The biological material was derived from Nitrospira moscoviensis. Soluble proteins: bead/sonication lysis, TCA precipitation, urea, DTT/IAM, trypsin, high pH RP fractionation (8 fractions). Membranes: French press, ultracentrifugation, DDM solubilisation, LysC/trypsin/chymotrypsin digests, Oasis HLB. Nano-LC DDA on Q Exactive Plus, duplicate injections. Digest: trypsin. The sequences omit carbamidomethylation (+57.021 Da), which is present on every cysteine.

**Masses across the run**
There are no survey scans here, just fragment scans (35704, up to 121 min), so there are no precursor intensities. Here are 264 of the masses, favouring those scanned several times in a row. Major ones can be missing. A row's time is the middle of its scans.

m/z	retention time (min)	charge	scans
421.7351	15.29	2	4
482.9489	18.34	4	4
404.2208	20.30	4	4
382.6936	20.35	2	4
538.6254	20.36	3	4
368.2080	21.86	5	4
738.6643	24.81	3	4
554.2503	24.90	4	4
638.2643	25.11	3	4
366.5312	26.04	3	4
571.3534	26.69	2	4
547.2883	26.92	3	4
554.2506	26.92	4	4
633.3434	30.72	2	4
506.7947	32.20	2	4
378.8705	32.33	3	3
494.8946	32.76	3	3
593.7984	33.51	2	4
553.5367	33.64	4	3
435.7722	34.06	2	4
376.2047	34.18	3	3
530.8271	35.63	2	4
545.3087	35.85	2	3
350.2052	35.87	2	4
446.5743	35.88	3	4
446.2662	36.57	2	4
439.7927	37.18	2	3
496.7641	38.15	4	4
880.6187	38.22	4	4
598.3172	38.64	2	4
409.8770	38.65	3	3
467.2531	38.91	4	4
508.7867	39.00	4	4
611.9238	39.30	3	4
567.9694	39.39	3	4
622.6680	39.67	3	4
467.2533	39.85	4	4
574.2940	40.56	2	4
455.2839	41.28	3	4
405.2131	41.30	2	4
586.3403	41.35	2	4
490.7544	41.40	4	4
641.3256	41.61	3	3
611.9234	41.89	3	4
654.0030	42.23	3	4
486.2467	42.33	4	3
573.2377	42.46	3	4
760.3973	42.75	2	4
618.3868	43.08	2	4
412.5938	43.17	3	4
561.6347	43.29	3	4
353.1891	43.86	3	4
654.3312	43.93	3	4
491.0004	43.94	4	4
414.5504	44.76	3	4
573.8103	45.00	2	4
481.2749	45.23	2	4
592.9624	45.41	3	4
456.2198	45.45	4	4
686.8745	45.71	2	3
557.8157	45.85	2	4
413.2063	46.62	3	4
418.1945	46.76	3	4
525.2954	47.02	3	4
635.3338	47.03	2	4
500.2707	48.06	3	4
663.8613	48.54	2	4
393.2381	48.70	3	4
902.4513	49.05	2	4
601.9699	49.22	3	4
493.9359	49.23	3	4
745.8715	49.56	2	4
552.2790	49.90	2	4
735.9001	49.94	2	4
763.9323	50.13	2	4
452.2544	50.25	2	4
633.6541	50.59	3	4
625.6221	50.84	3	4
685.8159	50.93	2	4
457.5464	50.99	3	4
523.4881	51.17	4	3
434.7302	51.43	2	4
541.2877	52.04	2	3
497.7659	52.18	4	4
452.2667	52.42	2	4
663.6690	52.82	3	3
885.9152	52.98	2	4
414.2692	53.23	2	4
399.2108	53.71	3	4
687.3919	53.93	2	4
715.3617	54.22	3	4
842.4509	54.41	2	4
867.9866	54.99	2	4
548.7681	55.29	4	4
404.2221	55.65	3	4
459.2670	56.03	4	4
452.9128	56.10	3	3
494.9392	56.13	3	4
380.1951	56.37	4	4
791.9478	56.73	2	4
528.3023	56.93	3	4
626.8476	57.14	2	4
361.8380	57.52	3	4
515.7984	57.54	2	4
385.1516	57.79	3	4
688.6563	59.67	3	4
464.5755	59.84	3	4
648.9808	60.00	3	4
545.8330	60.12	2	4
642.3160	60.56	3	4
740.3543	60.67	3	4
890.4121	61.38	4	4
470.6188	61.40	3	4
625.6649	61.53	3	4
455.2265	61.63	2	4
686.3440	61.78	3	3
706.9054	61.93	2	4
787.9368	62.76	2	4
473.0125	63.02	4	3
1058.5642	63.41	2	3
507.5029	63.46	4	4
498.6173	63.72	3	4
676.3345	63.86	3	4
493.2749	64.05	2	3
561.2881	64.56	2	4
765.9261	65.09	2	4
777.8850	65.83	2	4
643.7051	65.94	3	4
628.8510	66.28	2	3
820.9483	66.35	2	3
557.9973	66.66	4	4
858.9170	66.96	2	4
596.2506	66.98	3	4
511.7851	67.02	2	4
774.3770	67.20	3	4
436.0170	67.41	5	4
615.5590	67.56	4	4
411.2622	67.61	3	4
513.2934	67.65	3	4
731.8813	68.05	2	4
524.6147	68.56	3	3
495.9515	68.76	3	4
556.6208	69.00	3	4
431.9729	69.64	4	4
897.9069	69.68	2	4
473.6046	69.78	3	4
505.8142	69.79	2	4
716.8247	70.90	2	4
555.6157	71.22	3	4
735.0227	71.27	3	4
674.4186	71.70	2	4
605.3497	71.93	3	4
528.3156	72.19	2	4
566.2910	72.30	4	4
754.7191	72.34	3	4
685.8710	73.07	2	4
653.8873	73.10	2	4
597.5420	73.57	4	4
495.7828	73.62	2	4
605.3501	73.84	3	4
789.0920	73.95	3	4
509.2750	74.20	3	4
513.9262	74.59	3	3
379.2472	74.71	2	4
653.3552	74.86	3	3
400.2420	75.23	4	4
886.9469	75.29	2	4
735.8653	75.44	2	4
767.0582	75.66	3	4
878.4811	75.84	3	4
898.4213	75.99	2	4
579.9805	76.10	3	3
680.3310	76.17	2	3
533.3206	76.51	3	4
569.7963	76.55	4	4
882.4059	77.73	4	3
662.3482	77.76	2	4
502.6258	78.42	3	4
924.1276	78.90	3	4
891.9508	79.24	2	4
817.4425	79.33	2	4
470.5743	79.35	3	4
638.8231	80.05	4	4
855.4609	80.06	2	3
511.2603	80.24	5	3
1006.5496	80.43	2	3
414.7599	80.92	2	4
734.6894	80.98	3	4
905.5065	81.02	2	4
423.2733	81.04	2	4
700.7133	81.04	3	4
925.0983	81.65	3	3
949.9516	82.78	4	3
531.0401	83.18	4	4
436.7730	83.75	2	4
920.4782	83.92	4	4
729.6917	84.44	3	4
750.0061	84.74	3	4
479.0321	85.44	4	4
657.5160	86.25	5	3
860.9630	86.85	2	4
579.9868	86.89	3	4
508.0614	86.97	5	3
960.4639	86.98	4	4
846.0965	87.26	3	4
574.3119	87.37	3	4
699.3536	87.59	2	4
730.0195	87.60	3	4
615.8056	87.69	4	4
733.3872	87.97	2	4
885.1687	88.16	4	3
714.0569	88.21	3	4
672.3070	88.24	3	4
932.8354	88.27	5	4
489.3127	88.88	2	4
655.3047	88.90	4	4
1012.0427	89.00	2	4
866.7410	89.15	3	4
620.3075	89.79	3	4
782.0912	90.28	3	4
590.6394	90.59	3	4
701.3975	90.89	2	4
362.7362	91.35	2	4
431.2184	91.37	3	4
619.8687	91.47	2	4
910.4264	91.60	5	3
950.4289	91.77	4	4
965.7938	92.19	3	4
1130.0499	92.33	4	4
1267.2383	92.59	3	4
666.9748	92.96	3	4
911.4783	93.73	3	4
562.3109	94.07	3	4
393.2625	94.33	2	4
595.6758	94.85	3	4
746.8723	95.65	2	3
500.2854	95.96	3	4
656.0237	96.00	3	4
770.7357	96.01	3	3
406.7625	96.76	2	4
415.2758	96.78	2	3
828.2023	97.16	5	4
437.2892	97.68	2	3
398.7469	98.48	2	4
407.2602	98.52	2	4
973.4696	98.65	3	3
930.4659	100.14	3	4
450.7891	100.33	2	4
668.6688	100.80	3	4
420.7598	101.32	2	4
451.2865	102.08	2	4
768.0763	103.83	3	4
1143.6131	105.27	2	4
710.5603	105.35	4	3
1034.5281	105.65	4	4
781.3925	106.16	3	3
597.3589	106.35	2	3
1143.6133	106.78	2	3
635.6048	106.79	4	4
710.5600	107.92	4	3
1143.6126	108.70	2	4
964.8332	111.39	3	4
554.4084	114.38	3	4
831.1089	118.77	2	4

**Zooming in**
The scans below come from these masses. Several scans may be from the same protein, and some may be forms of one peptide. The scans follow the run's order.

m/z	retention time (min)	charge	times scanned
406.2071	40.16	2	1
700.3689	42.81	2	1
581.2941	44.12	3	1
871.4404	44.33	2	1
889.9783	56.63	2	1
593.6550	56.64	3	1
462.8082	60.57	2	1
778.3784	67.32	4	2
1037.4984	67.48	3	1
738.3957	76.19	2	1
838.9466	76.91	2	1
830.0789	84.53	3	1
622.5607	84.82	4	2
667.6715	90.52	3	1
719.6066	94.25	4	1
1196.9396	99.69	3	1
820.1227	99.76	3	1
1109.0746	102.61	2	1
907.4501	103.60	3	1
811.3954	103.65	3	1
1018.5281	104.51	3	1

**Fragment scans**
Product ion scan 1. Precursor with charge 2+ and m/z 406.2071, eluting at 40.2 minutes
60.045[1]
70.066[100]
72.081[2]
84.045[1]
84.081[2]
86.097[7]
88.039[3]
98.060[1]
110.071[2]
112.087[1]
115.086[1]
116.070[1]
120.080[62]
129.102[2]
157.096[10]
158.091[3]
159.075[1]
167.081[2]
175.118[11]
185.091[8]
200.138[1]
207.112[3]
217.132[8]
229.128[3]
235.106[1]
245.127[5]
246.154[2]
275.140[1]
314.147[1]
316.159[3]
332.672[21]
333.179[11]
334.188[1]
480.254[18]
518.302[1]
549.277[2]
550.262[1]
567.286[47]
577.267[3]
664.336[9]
Peptide candidates:
1) FPSFSAR: 99%
From: BNR repeat protein (NITMOv2_0429, A0A0K2G7F3)
Assigned peaks: 175.118 y1, 246.154 y2, 480.254 y4, 567.286 y5, 664.336 y6, 332.672 y6²⁺, 245.127 b2, 158.091 y1-NH3, 229.128 y2-NH3, 316.159 y3-NH3, 549.277 y5-H2O, 550.262 y5-NH3, 275.140 y5-H2O²⁺, 314.147 b3-H2O, 217.132 a2, 157.096 int PS-CO, 159.075 int SA, 167.081 int PS-H2O, 185.091 int PS, 207.112 int SF-CO, 235.106 int SF, 60.045 imm S, 70.066 imm P, 112.087 imm R-NH3, 120.080 imm F

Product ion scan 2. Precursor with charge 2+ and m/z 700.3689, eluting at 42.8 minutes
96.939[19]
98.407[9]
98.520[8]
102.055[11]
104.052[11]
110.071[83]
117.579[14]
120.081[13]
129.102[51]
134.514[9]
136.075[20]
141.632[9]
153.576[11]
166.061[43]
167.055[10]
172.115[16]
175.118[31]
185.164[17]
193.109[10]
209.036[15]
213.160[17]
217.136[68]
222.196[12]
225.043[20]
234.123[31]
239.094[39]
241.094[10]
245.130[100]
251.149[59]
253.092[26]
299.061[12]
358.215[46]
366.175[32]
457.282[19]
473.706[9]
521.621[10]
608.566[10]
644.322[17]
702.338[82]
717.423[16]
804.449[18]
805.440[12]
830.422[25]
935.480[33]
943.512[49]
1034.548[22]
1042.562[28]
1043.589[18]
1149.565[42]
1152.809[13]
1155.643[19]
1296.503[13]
Peptide candidates:
1) IHDVMSTGVLTAR: 99%
From: CBS domain-containing protein (NITMOv2_1481, A0A0K2GAE2)
Assigned peaks: 175.118 y1, 717.423 y7, 804.449 y8, 935.480 y9, 1034.548 y10, 1149.565 y11, 251.149 b2, 366.175 b3, 104.052 imm M, 110.071 imm H
Probably co-isolated: MIIVLKPEATER (2+), giving 245.130 b2, 358.215 b3, 457.282 b4, 702.338 y6, 943.512 y8

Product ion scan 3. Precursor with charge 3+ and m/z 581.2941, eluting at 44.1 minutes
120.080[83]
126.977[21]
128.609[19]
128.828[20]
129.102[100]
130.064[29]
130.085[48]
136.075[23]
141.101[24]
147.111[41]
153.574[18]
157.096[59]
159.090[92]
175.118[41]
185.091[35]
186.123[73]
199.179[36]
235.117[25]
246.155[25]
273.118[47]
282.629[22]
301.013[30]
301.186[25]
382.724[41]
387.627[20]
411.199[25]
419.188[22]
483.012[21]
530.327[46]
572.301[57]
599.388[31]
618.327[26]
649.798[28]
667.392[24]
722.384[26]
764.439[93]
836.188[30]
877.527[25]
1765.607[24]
Peptide candidates:
1) SPDGGQHWLPHNVGLK: 90%
From: BNR repeat protein (NITMOv2_0429, A0A0K2G7F3)
Assigned peaks: 147.111 y1, 530.327 y5, 667.392 y6, 764.439 y7, 382.724 y7²⁺, 877.527 y8, 185.091 b2, 129.102 y1-H2O, 130.085 y1-NH3, 157.096 a2, 159.090 imm W

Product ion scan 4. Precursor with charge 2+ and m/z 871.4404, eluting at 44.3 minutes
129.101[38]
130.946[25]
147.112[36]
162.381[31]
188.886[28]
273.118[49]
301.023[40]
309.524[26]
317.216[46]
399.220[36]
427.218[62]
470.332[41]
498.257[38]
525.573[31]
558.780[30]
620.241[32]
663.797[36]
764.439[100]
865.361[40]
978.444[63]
Peptide candidates:
1) SPDGGQHWLPHNVGLK: 90%
From: BNR repeat protein (NITMOv2_0429, A0A0K2G7F3)
Assigned peaks: 147.112 y1, 317.216 y3, 764.439 y7, 865.361 b8, 978.444 b9, 663.797 b12²⁺, 129.101 y1-H2O

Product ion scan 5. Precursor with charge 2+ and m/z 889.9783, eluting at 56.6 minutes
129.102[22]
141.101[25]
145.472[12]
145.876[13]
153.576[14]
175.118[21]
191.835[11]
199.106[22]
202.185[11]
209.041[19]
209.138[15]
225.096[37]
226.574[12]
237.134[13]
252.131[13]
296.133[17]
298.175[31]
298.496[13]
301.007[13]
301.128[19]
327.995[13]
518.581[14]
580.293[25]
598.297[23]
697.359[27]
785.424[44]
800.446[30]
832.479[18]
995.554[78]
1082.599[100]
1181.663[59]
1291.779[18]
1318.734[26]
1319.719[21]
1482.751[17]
Peptide candidates:
1) TPVYHVSPLPPGPYVR: 99%
From: histidine kinase (NITMOv2_0153, A0A0K2G6M1)
Assigned peaks: 175.118 y1, 785.424 y7, 995.554 y9, 1082.599 y10, 1181.663 y11, 1318.734 y12, 199.106 b2, 298.175 b3, 598.297 b5, 697.359 b6, 580.293 b5-H2O, 209.138 int HV-CO, 237.134 int HV, 252.131 int PPG, 301.128 int YH

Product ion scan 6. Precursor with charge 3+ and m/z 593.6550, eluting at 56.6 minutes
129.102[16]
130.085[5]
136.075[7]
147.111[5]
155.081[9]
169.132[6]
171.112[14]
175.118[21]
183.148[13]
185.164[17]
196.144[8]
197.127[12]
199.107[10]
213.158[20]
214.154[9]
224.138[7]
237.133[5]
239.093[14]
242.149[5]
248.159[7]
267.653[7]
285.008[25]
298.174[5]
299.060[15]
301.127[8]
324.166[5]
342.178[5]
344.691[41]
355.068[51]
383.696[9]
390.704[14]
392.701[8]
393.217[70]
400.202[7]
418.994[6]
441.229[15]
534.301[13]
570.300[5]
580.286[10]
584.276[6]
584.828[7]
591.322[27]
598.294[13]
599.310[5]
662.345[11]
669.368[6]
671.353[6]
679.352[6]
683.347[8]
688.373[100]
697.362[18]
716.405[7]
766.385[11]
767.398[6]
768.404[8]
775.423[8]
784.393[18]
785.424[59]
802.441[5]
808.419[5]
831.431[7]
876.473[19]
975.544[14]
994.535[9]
The same neutral mass as scan 5, in a different charge state and at about the same time. The peaks in common include that scan's b2, b3, b5, b6, y1 and y7.
Peptide candidates:
1) TPVYHVSPLPPGPYVR: 99%
From: histidine kinase (NITMOv2_0153, A0A0K2G6M1)
Assigned peaks: 175.118 y1, 534.301 y4, 267.653 y4²⁺, 591.322 y5, 688.373 y6, 344.691 y6²⁺, 785.424 y7, 393.217 y7²⁺, 199.107 b2, 298.174 b3, 598.294 b5, 697.362 b6, 784.393 b7, 392.701 b7²⁺, 441.229 b8²⁺, 994.535 b9, 671.353 y6-NH3, 768.404 y7-NH3, 580.286 b5-H2O, 679.352 b6-H2O, 766.385 b7-H2O, 383.696 b7-H2O²⁺, 171.112 a2, 570.300 a5, 669.368 a6, 155.081 int PG, 169.132 int PV-CO, 197.127 int PV, 237.133 int HV, 301.127 int YH, 324.166 int HVS, 683.347 int PVYHVS, 136.075 imm Y

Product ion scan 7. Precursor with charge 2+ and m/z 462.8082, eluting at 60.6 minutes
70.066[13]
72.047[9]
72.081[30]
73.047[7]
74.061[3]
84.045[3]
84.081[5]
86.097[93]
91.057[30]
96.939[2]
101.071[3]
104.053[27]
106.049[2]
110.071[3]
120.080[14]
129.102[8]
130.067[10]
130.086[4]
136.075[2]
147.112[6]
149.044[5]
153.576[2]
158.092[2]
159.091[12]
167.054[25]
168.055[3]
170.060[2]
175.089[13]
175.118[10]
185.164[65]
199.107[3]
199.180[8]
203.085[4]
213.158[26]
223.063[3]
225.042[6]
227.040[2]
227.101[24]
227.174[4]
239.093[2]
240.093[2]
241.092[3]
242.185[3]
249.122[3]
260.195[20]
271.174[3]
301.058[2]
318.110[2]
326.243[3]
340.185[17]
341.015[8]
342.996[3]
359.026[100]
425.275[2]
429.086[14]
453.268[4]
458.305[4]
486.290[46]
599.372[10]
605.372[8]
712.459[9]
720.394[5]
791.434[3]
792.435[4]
Peptide candidates:
1) LVILPEIK: 99%
From: Transglycosylase SLT domain-containing protein (NITMOv2_0412, A0A0K2G7B5)
Assigned peaks: 147.112 y1, 260.195 y2, 486.290 y4, 599.372 y5, 712.459 y6, 213.158 b2, 326.243 b3, 129.102 y1-H2O, 130.086 y1-NH3, 242.185 y2-H2O, 185.164 a2, 199.107 int PE-CO, 199.180 int IL-CO, 227.101 int PE, 227.174 int IL, 340.185 int LPE, 453.268 int ILPE, 70.066 imm P, 72.081 imm V, 84.045 imm E-H2O, 84.081 imm K-NH3, 86.097 imm L/I

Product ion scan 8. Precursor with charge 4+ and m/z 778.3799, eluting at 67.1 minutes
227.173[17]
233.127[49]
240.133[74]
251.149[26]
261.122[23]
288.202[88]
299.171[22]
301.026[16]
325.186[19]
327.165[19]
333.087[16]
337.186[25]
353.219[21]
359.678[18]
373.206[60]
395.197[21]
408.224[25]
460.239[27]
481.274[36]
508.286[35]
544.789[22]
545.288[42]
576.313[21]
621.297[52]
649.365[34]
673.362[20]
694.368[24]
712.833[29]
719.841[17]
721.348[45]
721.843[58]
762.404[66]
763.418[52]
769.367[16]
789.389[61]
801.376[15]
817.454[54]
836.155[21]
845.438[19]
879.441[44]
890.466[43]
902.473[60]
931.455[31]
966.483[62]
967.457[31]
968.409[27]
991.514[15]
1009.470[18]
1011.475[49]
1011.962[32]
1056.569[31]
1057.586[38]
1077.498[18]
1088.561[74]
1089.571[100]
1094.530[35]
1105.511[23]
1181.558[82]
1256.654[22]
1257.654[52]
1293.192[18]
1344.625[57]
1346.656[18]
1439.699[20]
Peptide candidates:
1) HLSPDAPALWCGDMNVAPRPIDVHSPEK with an M+1 precursor: 90%
From: Exodeoxyribonuclease III (xthA, A0A0K2GJN9)
Assigned peaks: 373.206 y3, 460.239 y4, 673.362 y12²⁺, 845.438 y15²⁺, 931.455 y17²⁺, 1011.475 y18²⁺, 251.149 b2, 621.297 b6, 359.678 b7²⁺, 789.389 b8, 395.197 b8²⁺, 902.473 b9, 1257.654 y11-NH3, 240.133 int APA, 333.087 int CGD, 353.219 int APAL

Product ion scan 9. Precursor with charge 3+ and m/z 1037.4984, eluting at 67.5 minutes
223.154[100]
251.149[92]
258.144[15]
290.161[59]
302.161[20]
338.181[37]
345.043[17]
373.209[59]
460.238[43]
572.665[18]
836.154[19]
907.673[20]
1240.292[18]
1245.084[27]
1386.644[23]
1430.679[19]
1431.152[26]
Peptide candidates:
1) HLSPDAPALWCGDMNVAPRPIDVHSPEK with an M+1 precursor: 55%
From: Exodeoxyribonuclease III (xthA, A0A0K2GJN9), if the peptide is right
Assigned peaks: 373.209 y3, 460.238 y4, 1245.084 y22²⁺, 1386.644 y25²⁺, 251.149 b2, 338.181 b3, 258.144 y2-H2O, 223.154 a2

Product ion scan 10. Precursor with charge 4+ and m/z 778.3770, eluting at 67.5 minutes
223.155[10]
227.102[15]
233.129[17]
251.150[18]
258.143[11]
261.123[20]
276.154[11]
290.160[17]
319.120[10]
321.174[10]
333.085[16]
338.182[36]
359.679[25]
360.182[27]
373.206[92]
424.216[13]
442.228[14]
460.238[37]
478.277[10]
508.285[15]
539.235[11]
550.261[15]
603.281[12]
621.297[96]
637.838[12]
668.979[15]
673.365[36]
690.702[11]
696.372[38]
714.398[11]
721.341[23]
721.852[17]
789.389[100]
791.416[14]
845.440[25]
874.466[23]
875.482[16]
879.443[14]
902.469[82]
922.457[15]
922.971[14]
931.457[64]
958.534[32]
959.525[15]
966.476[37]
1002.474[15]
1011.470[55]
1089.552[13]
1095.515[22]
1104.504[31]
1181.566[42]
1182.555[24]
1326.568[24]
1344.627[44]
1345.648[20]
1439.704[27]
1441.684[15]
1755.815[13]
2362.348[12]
Peptide candidates:
1) HLSPDAPALWCGDMNVAPRPIDVHSPEK with an M+1 precursor: 99%
From: Exodeoxyribonuclease III (xthA, A0A0K2GJN9)
Assigned peaks: 276.154 y2, 373.206 y3, 460.238 y4, 696.372 y6, 637.838 y11²⁺, 673.365 y12²⁺, 845.440 y15²⁺, 931.457 y17²⁺, 1011.470 y18²⁺, 1104.504 y19²⁺, 251.150 b2, 338.182 b3, 550.261 b5, 621.297 b6, 359.679 b7²⁺, 789.389 b8, 902.469 b9, 258.143 y2-H2O, 442.228 y4-H2O, 922.457 y17-H2O²⁺, 1002.474 y18-H2O²⁺, 1095.515 y19-H2O²⁺, 603.281 b6-H2O, 223.155 a2, 227.102 int PE, 333.085 int CGD, 360.182 b7²⁺ isotope

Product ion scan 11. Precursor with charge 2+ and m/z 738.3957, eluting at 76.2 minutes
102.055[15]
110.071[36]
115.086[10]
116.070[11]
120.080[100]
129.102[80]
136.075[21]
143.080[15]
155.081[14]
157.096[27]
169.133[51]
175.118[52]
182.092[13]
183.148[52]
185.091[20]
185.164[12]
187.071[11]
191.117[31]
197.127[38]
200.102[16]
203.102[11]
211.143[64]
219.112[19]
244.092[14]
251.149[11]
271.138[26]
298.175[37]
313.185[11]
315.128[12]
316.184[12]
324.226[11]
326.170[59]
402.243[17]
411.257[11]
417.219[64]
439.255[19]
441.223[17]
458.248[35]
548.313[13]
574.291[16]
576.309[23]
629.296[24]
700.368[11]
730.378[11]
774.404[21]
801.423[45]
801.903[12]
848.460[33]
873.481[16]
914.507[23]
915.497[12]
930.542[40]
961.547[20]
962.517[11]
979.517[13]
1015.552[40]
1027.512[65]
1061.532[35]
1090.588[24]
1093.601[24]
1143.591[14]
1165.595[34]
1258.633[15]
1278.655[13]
Peptide candidates:
1) TTLVGMVSIGDINR: 90%
From: CBS domain-containing protein (NITMOv2_1481, A0A0K2GAE2)
Assigned peaks: 175.118 y1, 402.243 y3, 574.291 y5, 774.404 y7, 873.481 y8, 1061.532 y10, 203.102 b2, 316.184 b3, 185.091 b2-H2O, 298.175 b3-H2O
Probably co-isolated: FADGATITIEPWR (2+), giving 219.112 b2, 458.248 y3, 700.368 y5, 801.423 y6, 914.507 y7, 1015.552 y8, 1258.633 y11

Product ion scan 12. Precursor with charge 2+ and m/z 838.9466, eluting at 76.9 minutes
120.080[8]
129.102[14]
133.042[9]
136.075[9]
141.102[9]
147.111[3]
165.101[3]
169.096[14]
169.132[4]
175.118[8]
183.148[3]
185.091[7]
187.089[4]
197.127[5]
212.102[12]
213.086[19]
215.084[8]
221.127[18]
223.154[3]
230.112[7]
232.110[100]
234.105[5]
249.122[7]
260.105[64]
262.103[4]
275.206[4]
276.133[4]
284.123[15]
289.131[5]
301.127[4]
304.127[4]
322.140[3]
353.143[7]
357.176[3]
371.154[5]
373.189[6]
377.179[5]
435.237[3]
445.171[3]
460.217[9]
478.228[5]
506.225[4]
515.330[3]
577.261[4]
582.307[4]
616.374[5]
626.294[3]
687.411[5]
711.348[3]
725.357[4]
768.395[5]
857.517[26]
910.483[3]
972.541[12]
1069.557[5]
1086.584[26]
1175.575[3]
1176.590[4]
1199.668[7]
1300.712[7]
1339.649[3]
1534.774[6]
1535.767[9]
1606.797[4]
Peptide candidates:
1) TFQTINN(+0.98)GLATLNIR: 99%
From: BNR repeat protein (NITMOv2_0429, A0A0K2G7F3)
Assigned peaks: 175.118 y1, 515.330 y4, 616.374 y5, 687.411 y6, 857.517 y8, 972.541 y9, 1086.584 y10, 1199.668 y11, 1300.712 y12, 249.122 b2, 377.179 b3, 478.228 b4, 1069.557 y10-NH3, 460.217 b4-H2O, 221.127 a2, 357.176 int N(+0.98)GLA, 120.080 imm F

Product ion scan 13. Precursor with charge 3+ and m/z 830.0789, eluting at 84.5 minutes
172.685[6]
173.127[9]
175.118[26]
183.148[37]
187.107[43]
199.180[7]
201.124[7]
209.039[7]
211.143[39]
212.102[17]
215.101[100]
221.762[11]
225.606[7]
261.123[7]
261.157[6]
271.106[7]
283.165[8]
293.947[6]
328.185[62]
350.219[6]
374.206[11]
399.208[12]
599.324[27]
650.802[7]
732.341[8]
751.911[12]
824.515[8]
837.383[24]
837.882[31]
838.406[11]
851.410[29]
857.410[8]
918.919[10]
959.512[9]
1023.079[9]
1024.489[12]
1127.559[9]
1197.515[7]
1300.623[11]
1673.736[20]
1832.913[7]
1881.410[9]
Peptide candidates:
1) DVLLPLYPNYGDYIHDTVHSR with an M+1 precursor: 90%
From: CBS domain-containing protein (NITMOv2_1481, A0A0K2GAE2)
Assigned peaks: 175.118 y1, 399.208 y3, 599.324 y5, 851.410 y7, 1127.559 y9, 1673.736 y14, 837.383 y14²⁺, 918.919 y15²⁺, 215.101 b2, 328.185 b3, 187.107 a2, 173.127 int TV-CO, 183.148 int LP-CO, 201.124 int TV, 211.143 int LP, 212.102 int PN, 261.123 int YP, 374.206 int PLY, 837.882 y14²⁺ isotope

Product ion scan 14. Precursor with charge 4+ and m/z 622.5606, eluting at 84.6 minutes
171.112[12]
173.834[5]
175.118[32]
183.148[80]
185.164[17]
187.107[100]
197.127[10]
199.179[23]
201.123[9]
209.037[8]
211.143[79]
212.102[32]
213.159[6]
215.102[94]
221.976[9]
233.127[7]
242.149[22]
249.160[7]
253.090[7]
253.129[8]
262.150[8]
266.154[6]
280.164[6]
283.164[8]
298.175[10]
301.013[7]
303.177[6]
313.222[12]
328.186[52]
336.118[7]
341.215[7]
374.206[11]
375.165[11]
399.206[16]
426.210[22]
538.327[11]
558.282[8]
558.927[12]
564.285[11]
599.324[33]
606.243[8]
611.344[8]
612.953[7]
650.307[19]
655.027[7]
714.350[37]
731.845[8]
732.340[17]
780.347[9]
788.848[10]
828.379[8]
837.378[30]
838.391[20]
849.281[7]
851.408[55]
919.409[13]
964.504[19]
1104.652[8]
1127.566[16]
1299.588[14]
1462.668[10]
Peptide candidates:
1) DVLLPLYPNYGDYIHDTVHSR: 99%
From: CBS domain-containing protein (NITMOv2_1481, A0A0K2GAE2)
Assigned peaks: 175.118 y1, 262.150 y2, 399.206 y3, 599.324 y5, 714.350 y6, 851.408 y7, 426.210 y7²⁺, 964.504 y8, 1127.566 y9, 564.285 y9²⁺, 1299.588 y11, 650.307 y11²⁺, 1462.668 y12, 731.845 y12²⁺, 788.848 y13²⁺, 837.378 y14²⁺, 612.953 y15³⁺, 215.102 b2, 328.186 b3, 538.327 b5, 780.347 y13-NH3²⁺, 828.379 y14-H2O²⁺, 187.107 a2, 183.148 int LP-CO, 185.164 int VL-CO, 201.123 int TV, 211.143 int LP, 212.102 int PN, 213.159 int VL, 253.090 int HD, 336.118 int YGD, 374.206 int PLY, 375.165 int YPN

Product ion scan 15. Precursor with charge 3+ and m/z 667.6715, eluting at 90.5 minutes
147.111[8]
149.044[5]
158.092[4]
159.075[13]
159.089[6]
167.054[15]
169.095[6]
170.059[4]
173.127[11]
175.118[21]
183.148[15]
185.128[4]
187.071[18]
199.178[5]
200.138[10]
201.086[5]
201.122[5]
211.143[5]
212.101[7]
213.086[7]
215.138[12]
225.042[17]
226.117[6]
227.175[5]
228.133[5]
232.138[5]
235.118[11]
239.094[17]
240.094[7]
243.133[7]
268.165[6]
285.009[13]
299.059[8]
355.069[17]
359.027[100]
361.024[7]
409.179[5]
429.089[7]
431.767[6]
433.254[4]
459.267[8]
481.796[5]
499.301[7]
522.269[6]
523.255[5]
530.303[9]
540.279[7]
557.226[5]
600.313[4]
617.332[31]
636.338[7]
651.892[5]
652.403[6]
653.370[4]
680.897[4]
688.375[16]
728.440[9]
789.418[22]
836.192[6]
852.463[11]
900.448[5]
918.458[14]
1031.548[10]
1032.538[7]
Peptide candidates:
1) DAMPNGGTLIIETASANLGR: 99%
From: histidine kinase (NITMOv2_0153, A0A0K2G6M1)
Assigned peaks: 175.118 y1, 232.138 y2, 459.267 y4, 530.303 y5, 617.332 y6, 688.375 y7, 789.418 y8, 918.458 y9, 1031.548 y10, 187.071 b2, 158.092 y1-NH3, 600.313 y6-NH3, 900.448 y9-H2O, 159.075 a2, 540.279 int PNGGTL

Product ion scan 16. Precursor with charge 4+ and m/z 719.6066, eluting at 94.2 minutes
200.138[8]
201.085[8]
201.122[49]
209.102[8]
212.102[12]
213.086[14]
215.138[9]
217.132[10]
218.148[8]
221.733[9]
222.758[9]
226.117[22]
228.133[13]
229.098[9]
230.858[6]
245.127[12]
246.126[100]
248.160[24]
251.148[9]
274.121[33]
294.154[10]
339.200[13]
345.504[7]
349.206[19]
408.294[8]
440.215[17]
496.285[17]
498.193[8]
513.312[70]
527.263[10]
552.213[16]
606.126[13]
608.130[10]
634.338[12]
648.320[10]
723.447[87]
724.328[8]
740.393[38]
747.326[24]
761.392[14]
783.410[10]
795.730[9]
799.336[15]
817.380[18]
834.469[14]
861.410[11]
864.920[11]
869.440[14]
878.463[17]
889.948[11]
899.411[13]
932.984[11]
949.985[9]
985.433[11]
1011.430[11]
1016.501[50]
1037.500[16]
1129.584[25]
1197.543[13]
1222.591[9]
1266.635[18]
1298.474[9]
Peptide candidates:
1) LSVSDTGHGMLPDVQAHIFEPFFTTK with an M+1 precursor: 90%
From: histidine kinase (NITMOv2_0153, A0A0K2G6M1)
Assigned peaks: 248.160 y2, 349.206 y3, 740.393 y6, 869.440 y7, 1016.501 y8, 1129.584 y9, 1266.635 y10, 201.122 b2, 985.433 b10, 440.215 int PDVQ

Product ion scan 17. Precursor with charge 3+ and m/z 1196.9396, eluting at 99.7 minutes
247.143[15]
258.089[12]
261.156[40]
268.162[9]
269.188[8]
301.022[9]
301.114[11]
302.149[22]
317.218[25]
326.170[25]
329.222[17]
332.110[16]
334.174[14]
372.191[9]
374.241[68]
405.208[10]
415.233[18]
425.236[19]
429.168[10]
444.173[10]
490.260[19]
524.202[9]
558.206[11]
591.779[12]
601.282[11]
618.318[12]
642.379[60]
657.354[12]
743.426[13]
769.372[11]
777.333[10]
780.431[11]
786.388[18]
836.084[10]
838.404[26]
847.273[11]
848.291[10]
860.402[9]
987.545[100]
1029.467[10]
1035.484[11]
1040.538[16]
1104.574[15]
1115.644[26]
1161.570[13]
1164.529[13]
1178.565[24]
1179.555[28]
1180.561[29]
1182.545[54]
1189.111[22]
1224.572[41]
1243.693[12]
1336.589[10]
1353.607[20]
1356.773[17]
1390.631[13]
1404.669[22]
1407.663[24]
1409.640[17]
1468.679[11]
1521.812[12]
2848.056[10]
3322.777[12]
Peptide candidates:
1) LLFVSGYTDDVGLGAGDQ(+0.98)ASTYLQKPFTPEVVAK with an M+1 precursor: 55%
2) LLFVSGYTDDVGLGAGDQASTYLQKPFTPEVVAK with an M+2 precursor: 30%
The extra dalton could be deamidation or an isotope peak.
From: histidine kinase (NITMOv2_0153, A0A0K2G6M1)
Assigned peaks (best match): 317.218 y3, 642.379 y6, 743.426 y7, 987.545 y9, 1115.644 y10, 1243.693 y11, 1356.773 y12, 1040.538 y19²⁺, 1104.574 y21²⁺, 374.241 b3, 780.431 b7, 301.114 int GAGD, 326.170 int PEV, 332.110 int TDD, 334.174 int FVS, 405.208 int YLQ, 425.236 int PEVV

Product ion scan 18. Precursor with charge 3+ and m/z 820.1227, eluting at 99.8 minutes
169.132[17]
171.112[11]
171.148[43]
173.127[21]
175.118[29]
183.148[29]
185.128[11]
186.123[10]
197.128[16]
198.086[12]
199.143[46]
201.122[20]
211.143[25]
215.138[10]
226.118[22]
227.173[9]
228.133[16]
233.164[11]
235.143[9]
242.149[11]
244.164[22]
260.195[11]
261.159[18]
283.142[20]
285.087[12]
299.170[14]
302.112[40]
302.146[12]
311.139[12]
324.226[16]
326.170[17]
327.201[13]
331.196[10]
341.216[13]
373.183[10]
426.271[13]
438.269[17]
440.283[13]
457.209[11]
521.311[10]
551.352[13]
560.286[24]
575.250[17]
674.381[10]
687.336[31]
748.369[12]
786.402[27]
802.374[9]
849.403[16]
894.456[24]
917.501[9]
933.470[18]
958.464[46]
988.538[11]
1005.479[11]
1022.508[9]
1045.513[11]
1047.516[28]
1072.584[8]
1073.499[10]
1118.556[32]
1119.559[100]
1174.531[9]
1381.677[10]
Peptide candidates:
1) VVIGGLPIINTYVPQGYEITSPK: 90%
From: Exodeoxyribonuclease III (xthA, A0A0K2GJN9)
Assigned peaks: 244.164 y2, 331.196 y3, 674.381 y6, 894.456 y8, 1022.508 y9, 1119.559 y10, 560.286 y10²⁺, 1381.677 y12, 199.143 b2, 426.271 b5, 1005.479 y9-NH3, 171.148 a2, 228.133 int IGG, 324.226 int LPI, 327.201 int VIGG, 341.216 int IIN, 438.269 int PIIN

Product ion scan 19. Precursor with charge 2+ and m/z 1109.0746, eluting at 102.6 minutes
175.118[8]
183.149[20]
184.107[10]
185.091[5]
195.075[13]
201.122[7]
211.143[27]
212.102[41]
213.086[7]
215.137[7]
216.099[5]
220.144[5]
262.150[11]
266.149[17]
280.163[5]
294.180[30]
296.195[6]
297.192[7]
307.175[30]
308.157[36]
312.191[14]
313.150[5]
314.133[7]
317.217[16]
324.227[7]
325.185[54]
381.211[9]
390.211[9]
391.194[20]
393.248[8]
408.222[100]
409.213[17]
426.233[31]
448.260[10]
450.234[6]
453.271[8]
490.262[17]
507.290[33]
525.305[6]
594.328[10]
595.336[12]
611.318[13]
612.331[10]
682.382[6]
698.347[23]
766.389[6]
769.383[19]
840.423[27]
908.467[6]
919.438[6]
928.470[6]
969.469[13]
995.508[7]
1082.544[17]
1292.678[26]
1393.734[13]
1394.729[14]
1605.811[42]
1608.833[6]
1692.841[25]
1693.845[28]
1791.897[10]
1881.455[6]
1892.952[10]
Peptide candidates:
1) NPLTVSPDTPILEAASYMGLK: 99%
From: CBS domain-containing protein (NITMOv2_1481, A0A0K2GAE2)
Assigned peaks: 317.217 y3, 448.260 y4, 611.318 y5, 698.347 y6, 769.383 y7, 840.423 y8, 969.469 y9, 1082.544 y10, 1292.678 y12, 1393.734 y13, 1605.811 y15, 1692.841 y16, 1791.897 y17, 1892.952 y18, 212.102 b2, 325.185 b3, 426.233 b4, 525.305 b5, 612.331 b6, 195.075 b2-NH3, 307.175 b3-H2O, 308.157 b3-NH3, 408.222 b4-H2O, 507.290 b5-H2O, 594.328 b6-H2O, 184.107 a2, 297.192 a3, 183.149 int PL-CO, 185.091 int SP, 201.122 int TV, 211.143 int PL, 213.086 int PD, 215.137 int LT, 294.180 int PLT-H2O, 312.191 int PLT, 314.133 int PDT, 324.227 int PIL, 453.271 int PILE, 1394.729 y13 isotope, 1693.845 y16 isotope

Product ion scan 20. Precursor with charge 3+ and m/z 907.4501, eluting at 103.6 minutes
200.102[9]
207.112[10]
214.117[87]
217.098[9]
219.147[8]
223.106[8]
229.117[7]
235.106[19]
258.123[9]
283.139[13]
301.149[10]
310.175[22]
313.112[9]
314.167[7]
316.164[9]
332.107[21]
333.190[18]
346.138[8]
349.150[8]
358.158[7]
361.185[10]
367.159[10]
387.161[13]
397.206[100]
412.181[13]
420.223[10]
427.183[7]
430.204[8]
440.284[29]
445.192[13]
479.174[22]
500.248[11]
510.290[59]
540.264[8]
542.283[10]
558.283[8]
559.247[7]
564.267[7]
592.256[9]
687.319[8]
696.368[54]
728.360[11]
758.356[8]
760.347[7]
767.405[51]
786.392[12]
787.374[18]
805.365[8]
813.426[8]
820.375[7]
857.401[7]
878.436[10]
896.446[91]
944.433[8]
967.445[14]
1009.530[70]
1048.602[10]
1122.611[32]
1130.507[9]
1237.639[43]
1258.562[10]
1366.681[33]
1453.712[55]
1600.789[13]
Peptide candidates:
1) ERIEYEFYQFLEDQGESIILAK: 60%
From: Transglycosylase SLT domain-containing protein (NITMOv2_0412, A0A0K2G7B5), if the peptide is right
Assigned peaks: 820.375 b6, 967.445 b7, 1130.507 b8, 1258.562 b9

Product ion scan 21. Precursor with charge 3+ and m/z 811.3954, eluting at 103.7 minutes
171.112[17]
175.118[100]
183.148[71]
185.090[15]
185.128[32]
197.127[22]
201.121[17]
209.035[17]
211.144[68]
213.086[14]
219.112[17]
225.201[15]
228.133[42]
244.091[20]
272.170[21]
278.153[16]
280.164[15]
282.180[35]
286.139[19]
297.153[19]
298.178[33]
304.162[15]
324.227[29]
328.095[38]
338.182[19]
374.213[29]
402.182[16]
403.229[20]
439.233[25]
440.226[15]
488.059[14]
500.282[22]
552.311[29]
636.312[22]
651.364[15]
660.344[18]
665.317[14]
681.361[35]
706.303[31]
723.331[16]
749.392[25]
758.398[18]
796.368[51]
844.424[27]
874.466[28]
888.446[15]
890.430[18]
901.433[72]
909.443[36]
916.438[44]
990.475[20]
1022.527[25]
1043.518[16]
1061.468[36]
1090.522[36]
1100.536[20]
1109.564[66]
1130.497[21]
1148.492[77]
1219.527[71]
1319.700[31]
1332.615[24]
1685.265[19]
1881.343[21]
Peptide candidates:
1) VQDSEFPLLALASCGYEITYR: 99%
From: Exodeoxyribonuclease III (xthA, A0A0K2GJN9)
Assigned peaks: 175.118 y1, 338.182 y2, 439.233 y3, 552.311 y4, 681.361 y5, 844.424 y6, 901.433 y7, 1061.468 y8, 1148.492 y9, 1219.527 y10, 1332.615 y11, 228.133 b2, 706.303 b6, 916.438 b8, 1130.497 y9-H2O, 888.446 a8, 324.227 int PLL
Probably co-isolated: DSTPLSLIMFDIDR (2+), giving 403.229 y3, 909.443 y7, 1022.527 y8, 1109.564 y9, 1319.700 y11

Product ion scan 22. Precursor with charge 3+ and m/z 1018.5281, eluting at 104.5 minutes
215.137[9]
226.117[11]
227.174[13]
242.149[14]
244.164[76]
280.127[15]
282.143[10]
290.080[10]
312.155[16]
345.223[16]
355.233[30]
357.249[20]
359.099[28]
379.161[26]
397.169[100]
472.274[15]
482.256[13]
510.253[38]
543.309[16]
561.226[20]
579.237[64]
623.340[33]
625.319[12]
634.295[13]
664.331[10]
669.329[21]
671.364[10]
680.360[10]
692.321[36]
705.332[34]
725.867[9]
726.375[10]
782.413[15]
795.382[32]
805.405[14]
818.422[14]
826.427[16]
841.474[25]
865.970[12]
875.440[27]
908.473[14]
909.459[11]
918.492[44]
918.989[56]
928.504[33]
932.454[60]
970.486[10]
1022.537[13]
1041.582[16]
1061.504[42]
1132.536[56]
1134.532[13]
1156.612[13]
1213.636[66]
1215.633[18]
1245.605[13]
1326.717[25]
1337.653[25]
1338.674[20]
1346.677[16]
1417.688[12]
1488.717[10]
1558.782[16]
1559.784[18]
Peptide candidates:
1) ILQLEDNPVDAELIAATLAEGGIACEAVR with an M+2 precursor: 99%
From: histidine kinase (NITMOv2_0153, A0A0K2G6M1)
Assigned peaks: 345.223 y3, 634.295 y5, 705.332 y6, 818.422 y7, 875.440 y8, 932.454 y9, 1061.504 y10, 1132.536 y11, 1245.605 y12, 1346.677 y13, 1417.688 y14, 227.174 b2, 355.233 b3, 826.427 b7, 1022.537 b9, 1337.653 b12, 242.149 int GIA, 312.155 int PVD, 625.319 int PVDAEL

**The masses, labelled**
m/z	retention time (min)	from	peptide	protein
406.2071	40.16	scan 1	FPSFSAR	BNR repeat protein (A0A0K2G7F3)
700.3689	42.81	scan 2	IHDVMSTGVLTAR	CBS domain-containing protein (A0A0K2GAE2)
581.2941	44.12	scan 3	SPDGGQHWLPHNVGLK	BNR repeat protein (A0A0K2G7F3)
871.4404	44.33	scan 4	SPDGGQHWLPHNVGLK	BNR repeat protein (A0A0K2G7F3)
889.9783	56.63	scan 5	TPVYHVSPLPPGPYVR	histidine kinase (A0A0K2G6M1)
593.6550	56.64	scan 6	TPVYHVSPLPPGPYVR	histidine kinase (A0A0K2G6M1)
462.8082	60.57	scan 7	LVILPEIK	Transglycosylase SLT domain-containing protein (A0A0K2G7B5)
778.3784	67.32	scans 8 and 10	HLSPDAPALWCGDMNVAPRPIDVHSPEK with an M+1 precursor	xthA
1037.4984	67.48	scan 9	HLSPDAPALWCGDMNVAPRPIDVHSPEK with an M+1 precursor (uncertain)	xthA, if the peptide is right
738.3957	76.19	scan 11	TTLVGMVSIGDINR	CBS domain-containing protein (A0A0K2GAE2)
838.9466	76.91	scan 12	TFQTINN(+0.98)GLATLNIR	BNR repeat protein (A0A0K2G7F3)
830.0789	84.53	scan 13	DVLLPLYPNYGDYIHDTVHSR with an M+1 precursor	CBS domain-containing protein (A0A0K2GAE2)
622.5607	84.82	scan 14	DVLLPLYPNYGDYIHDTVHSR	CBS domain-containing protein (A0A0K2GAE2)
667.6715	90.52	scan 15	DAMPNGGTLIIETASANLGR	histidine kinase (A0A0K2G6M1)
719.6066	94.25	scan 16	LSVSDTGHGMLPDVQAHIFEPFFTTK with an M+1 precursor	histidine kinase (A0A0K2G6M1)
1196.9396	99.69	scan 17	LLFVSGYTDDVGLGAGDQ(+0.98)ASTYLQKPFTPEVVAK with an M+1 precursor (uncertain)	histidine kinase (A0A0K2G6M1)
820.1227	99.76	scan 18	VVIGGLPIINTYVPQGYEITSPK	xthA
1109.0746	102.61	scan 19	NPLTVSPDTPILEAASYMGLK	CBS domain-containing protein (A0A0K2GAE2)
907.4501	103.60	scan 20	ERIEYEFYQFLEDQGESIILAK (uncertain)	Transglycosylase SLT domain-containing protein (A0A0K2G7B5), if the peptide is right
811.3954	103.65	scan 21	VQDSEFPLLALASCGYEITYR	xthA
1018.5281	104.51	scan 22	ILQLEDNPVDAELIAATLAEGGIACEAVR with an M+2 precursor	histidine kinase (A0A0K2G6M1)

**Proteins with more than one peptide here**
- Scans 1, 3, 4 and 12: 3 peptides of BNR repeat protein (NITMOv2_0429, A0A0K2G7F3). These scans cover residues 70-76, 103-118 and 293-307 of its 352 residues.
- Scans 2, 11, 13, 14 and 19: 4 peptides of CBS domain-containing protein (NITMOv2_1481, A0A0K2GAE2). These scans cover residues 3-15, 52-72, 96-116 and 127-140 of its 150 residues.
- Scans 5, 6, 15, 16, 17 and 22: 5 peptides of histidine kinase (NITMOv2_0153, A0A0K2G6M1). These scans cover residues 7-35, 277-338 and 478-511 of its 544 residues.
- Scans 8, 10, 18 and 21: 3 peptides of Exodeoxyribonuclease III (xthA, A0A0K2GJN9). These scans cover residues 37-57, 94-116 and 134-161 of its 257 residues. Scan 9 may belong here too.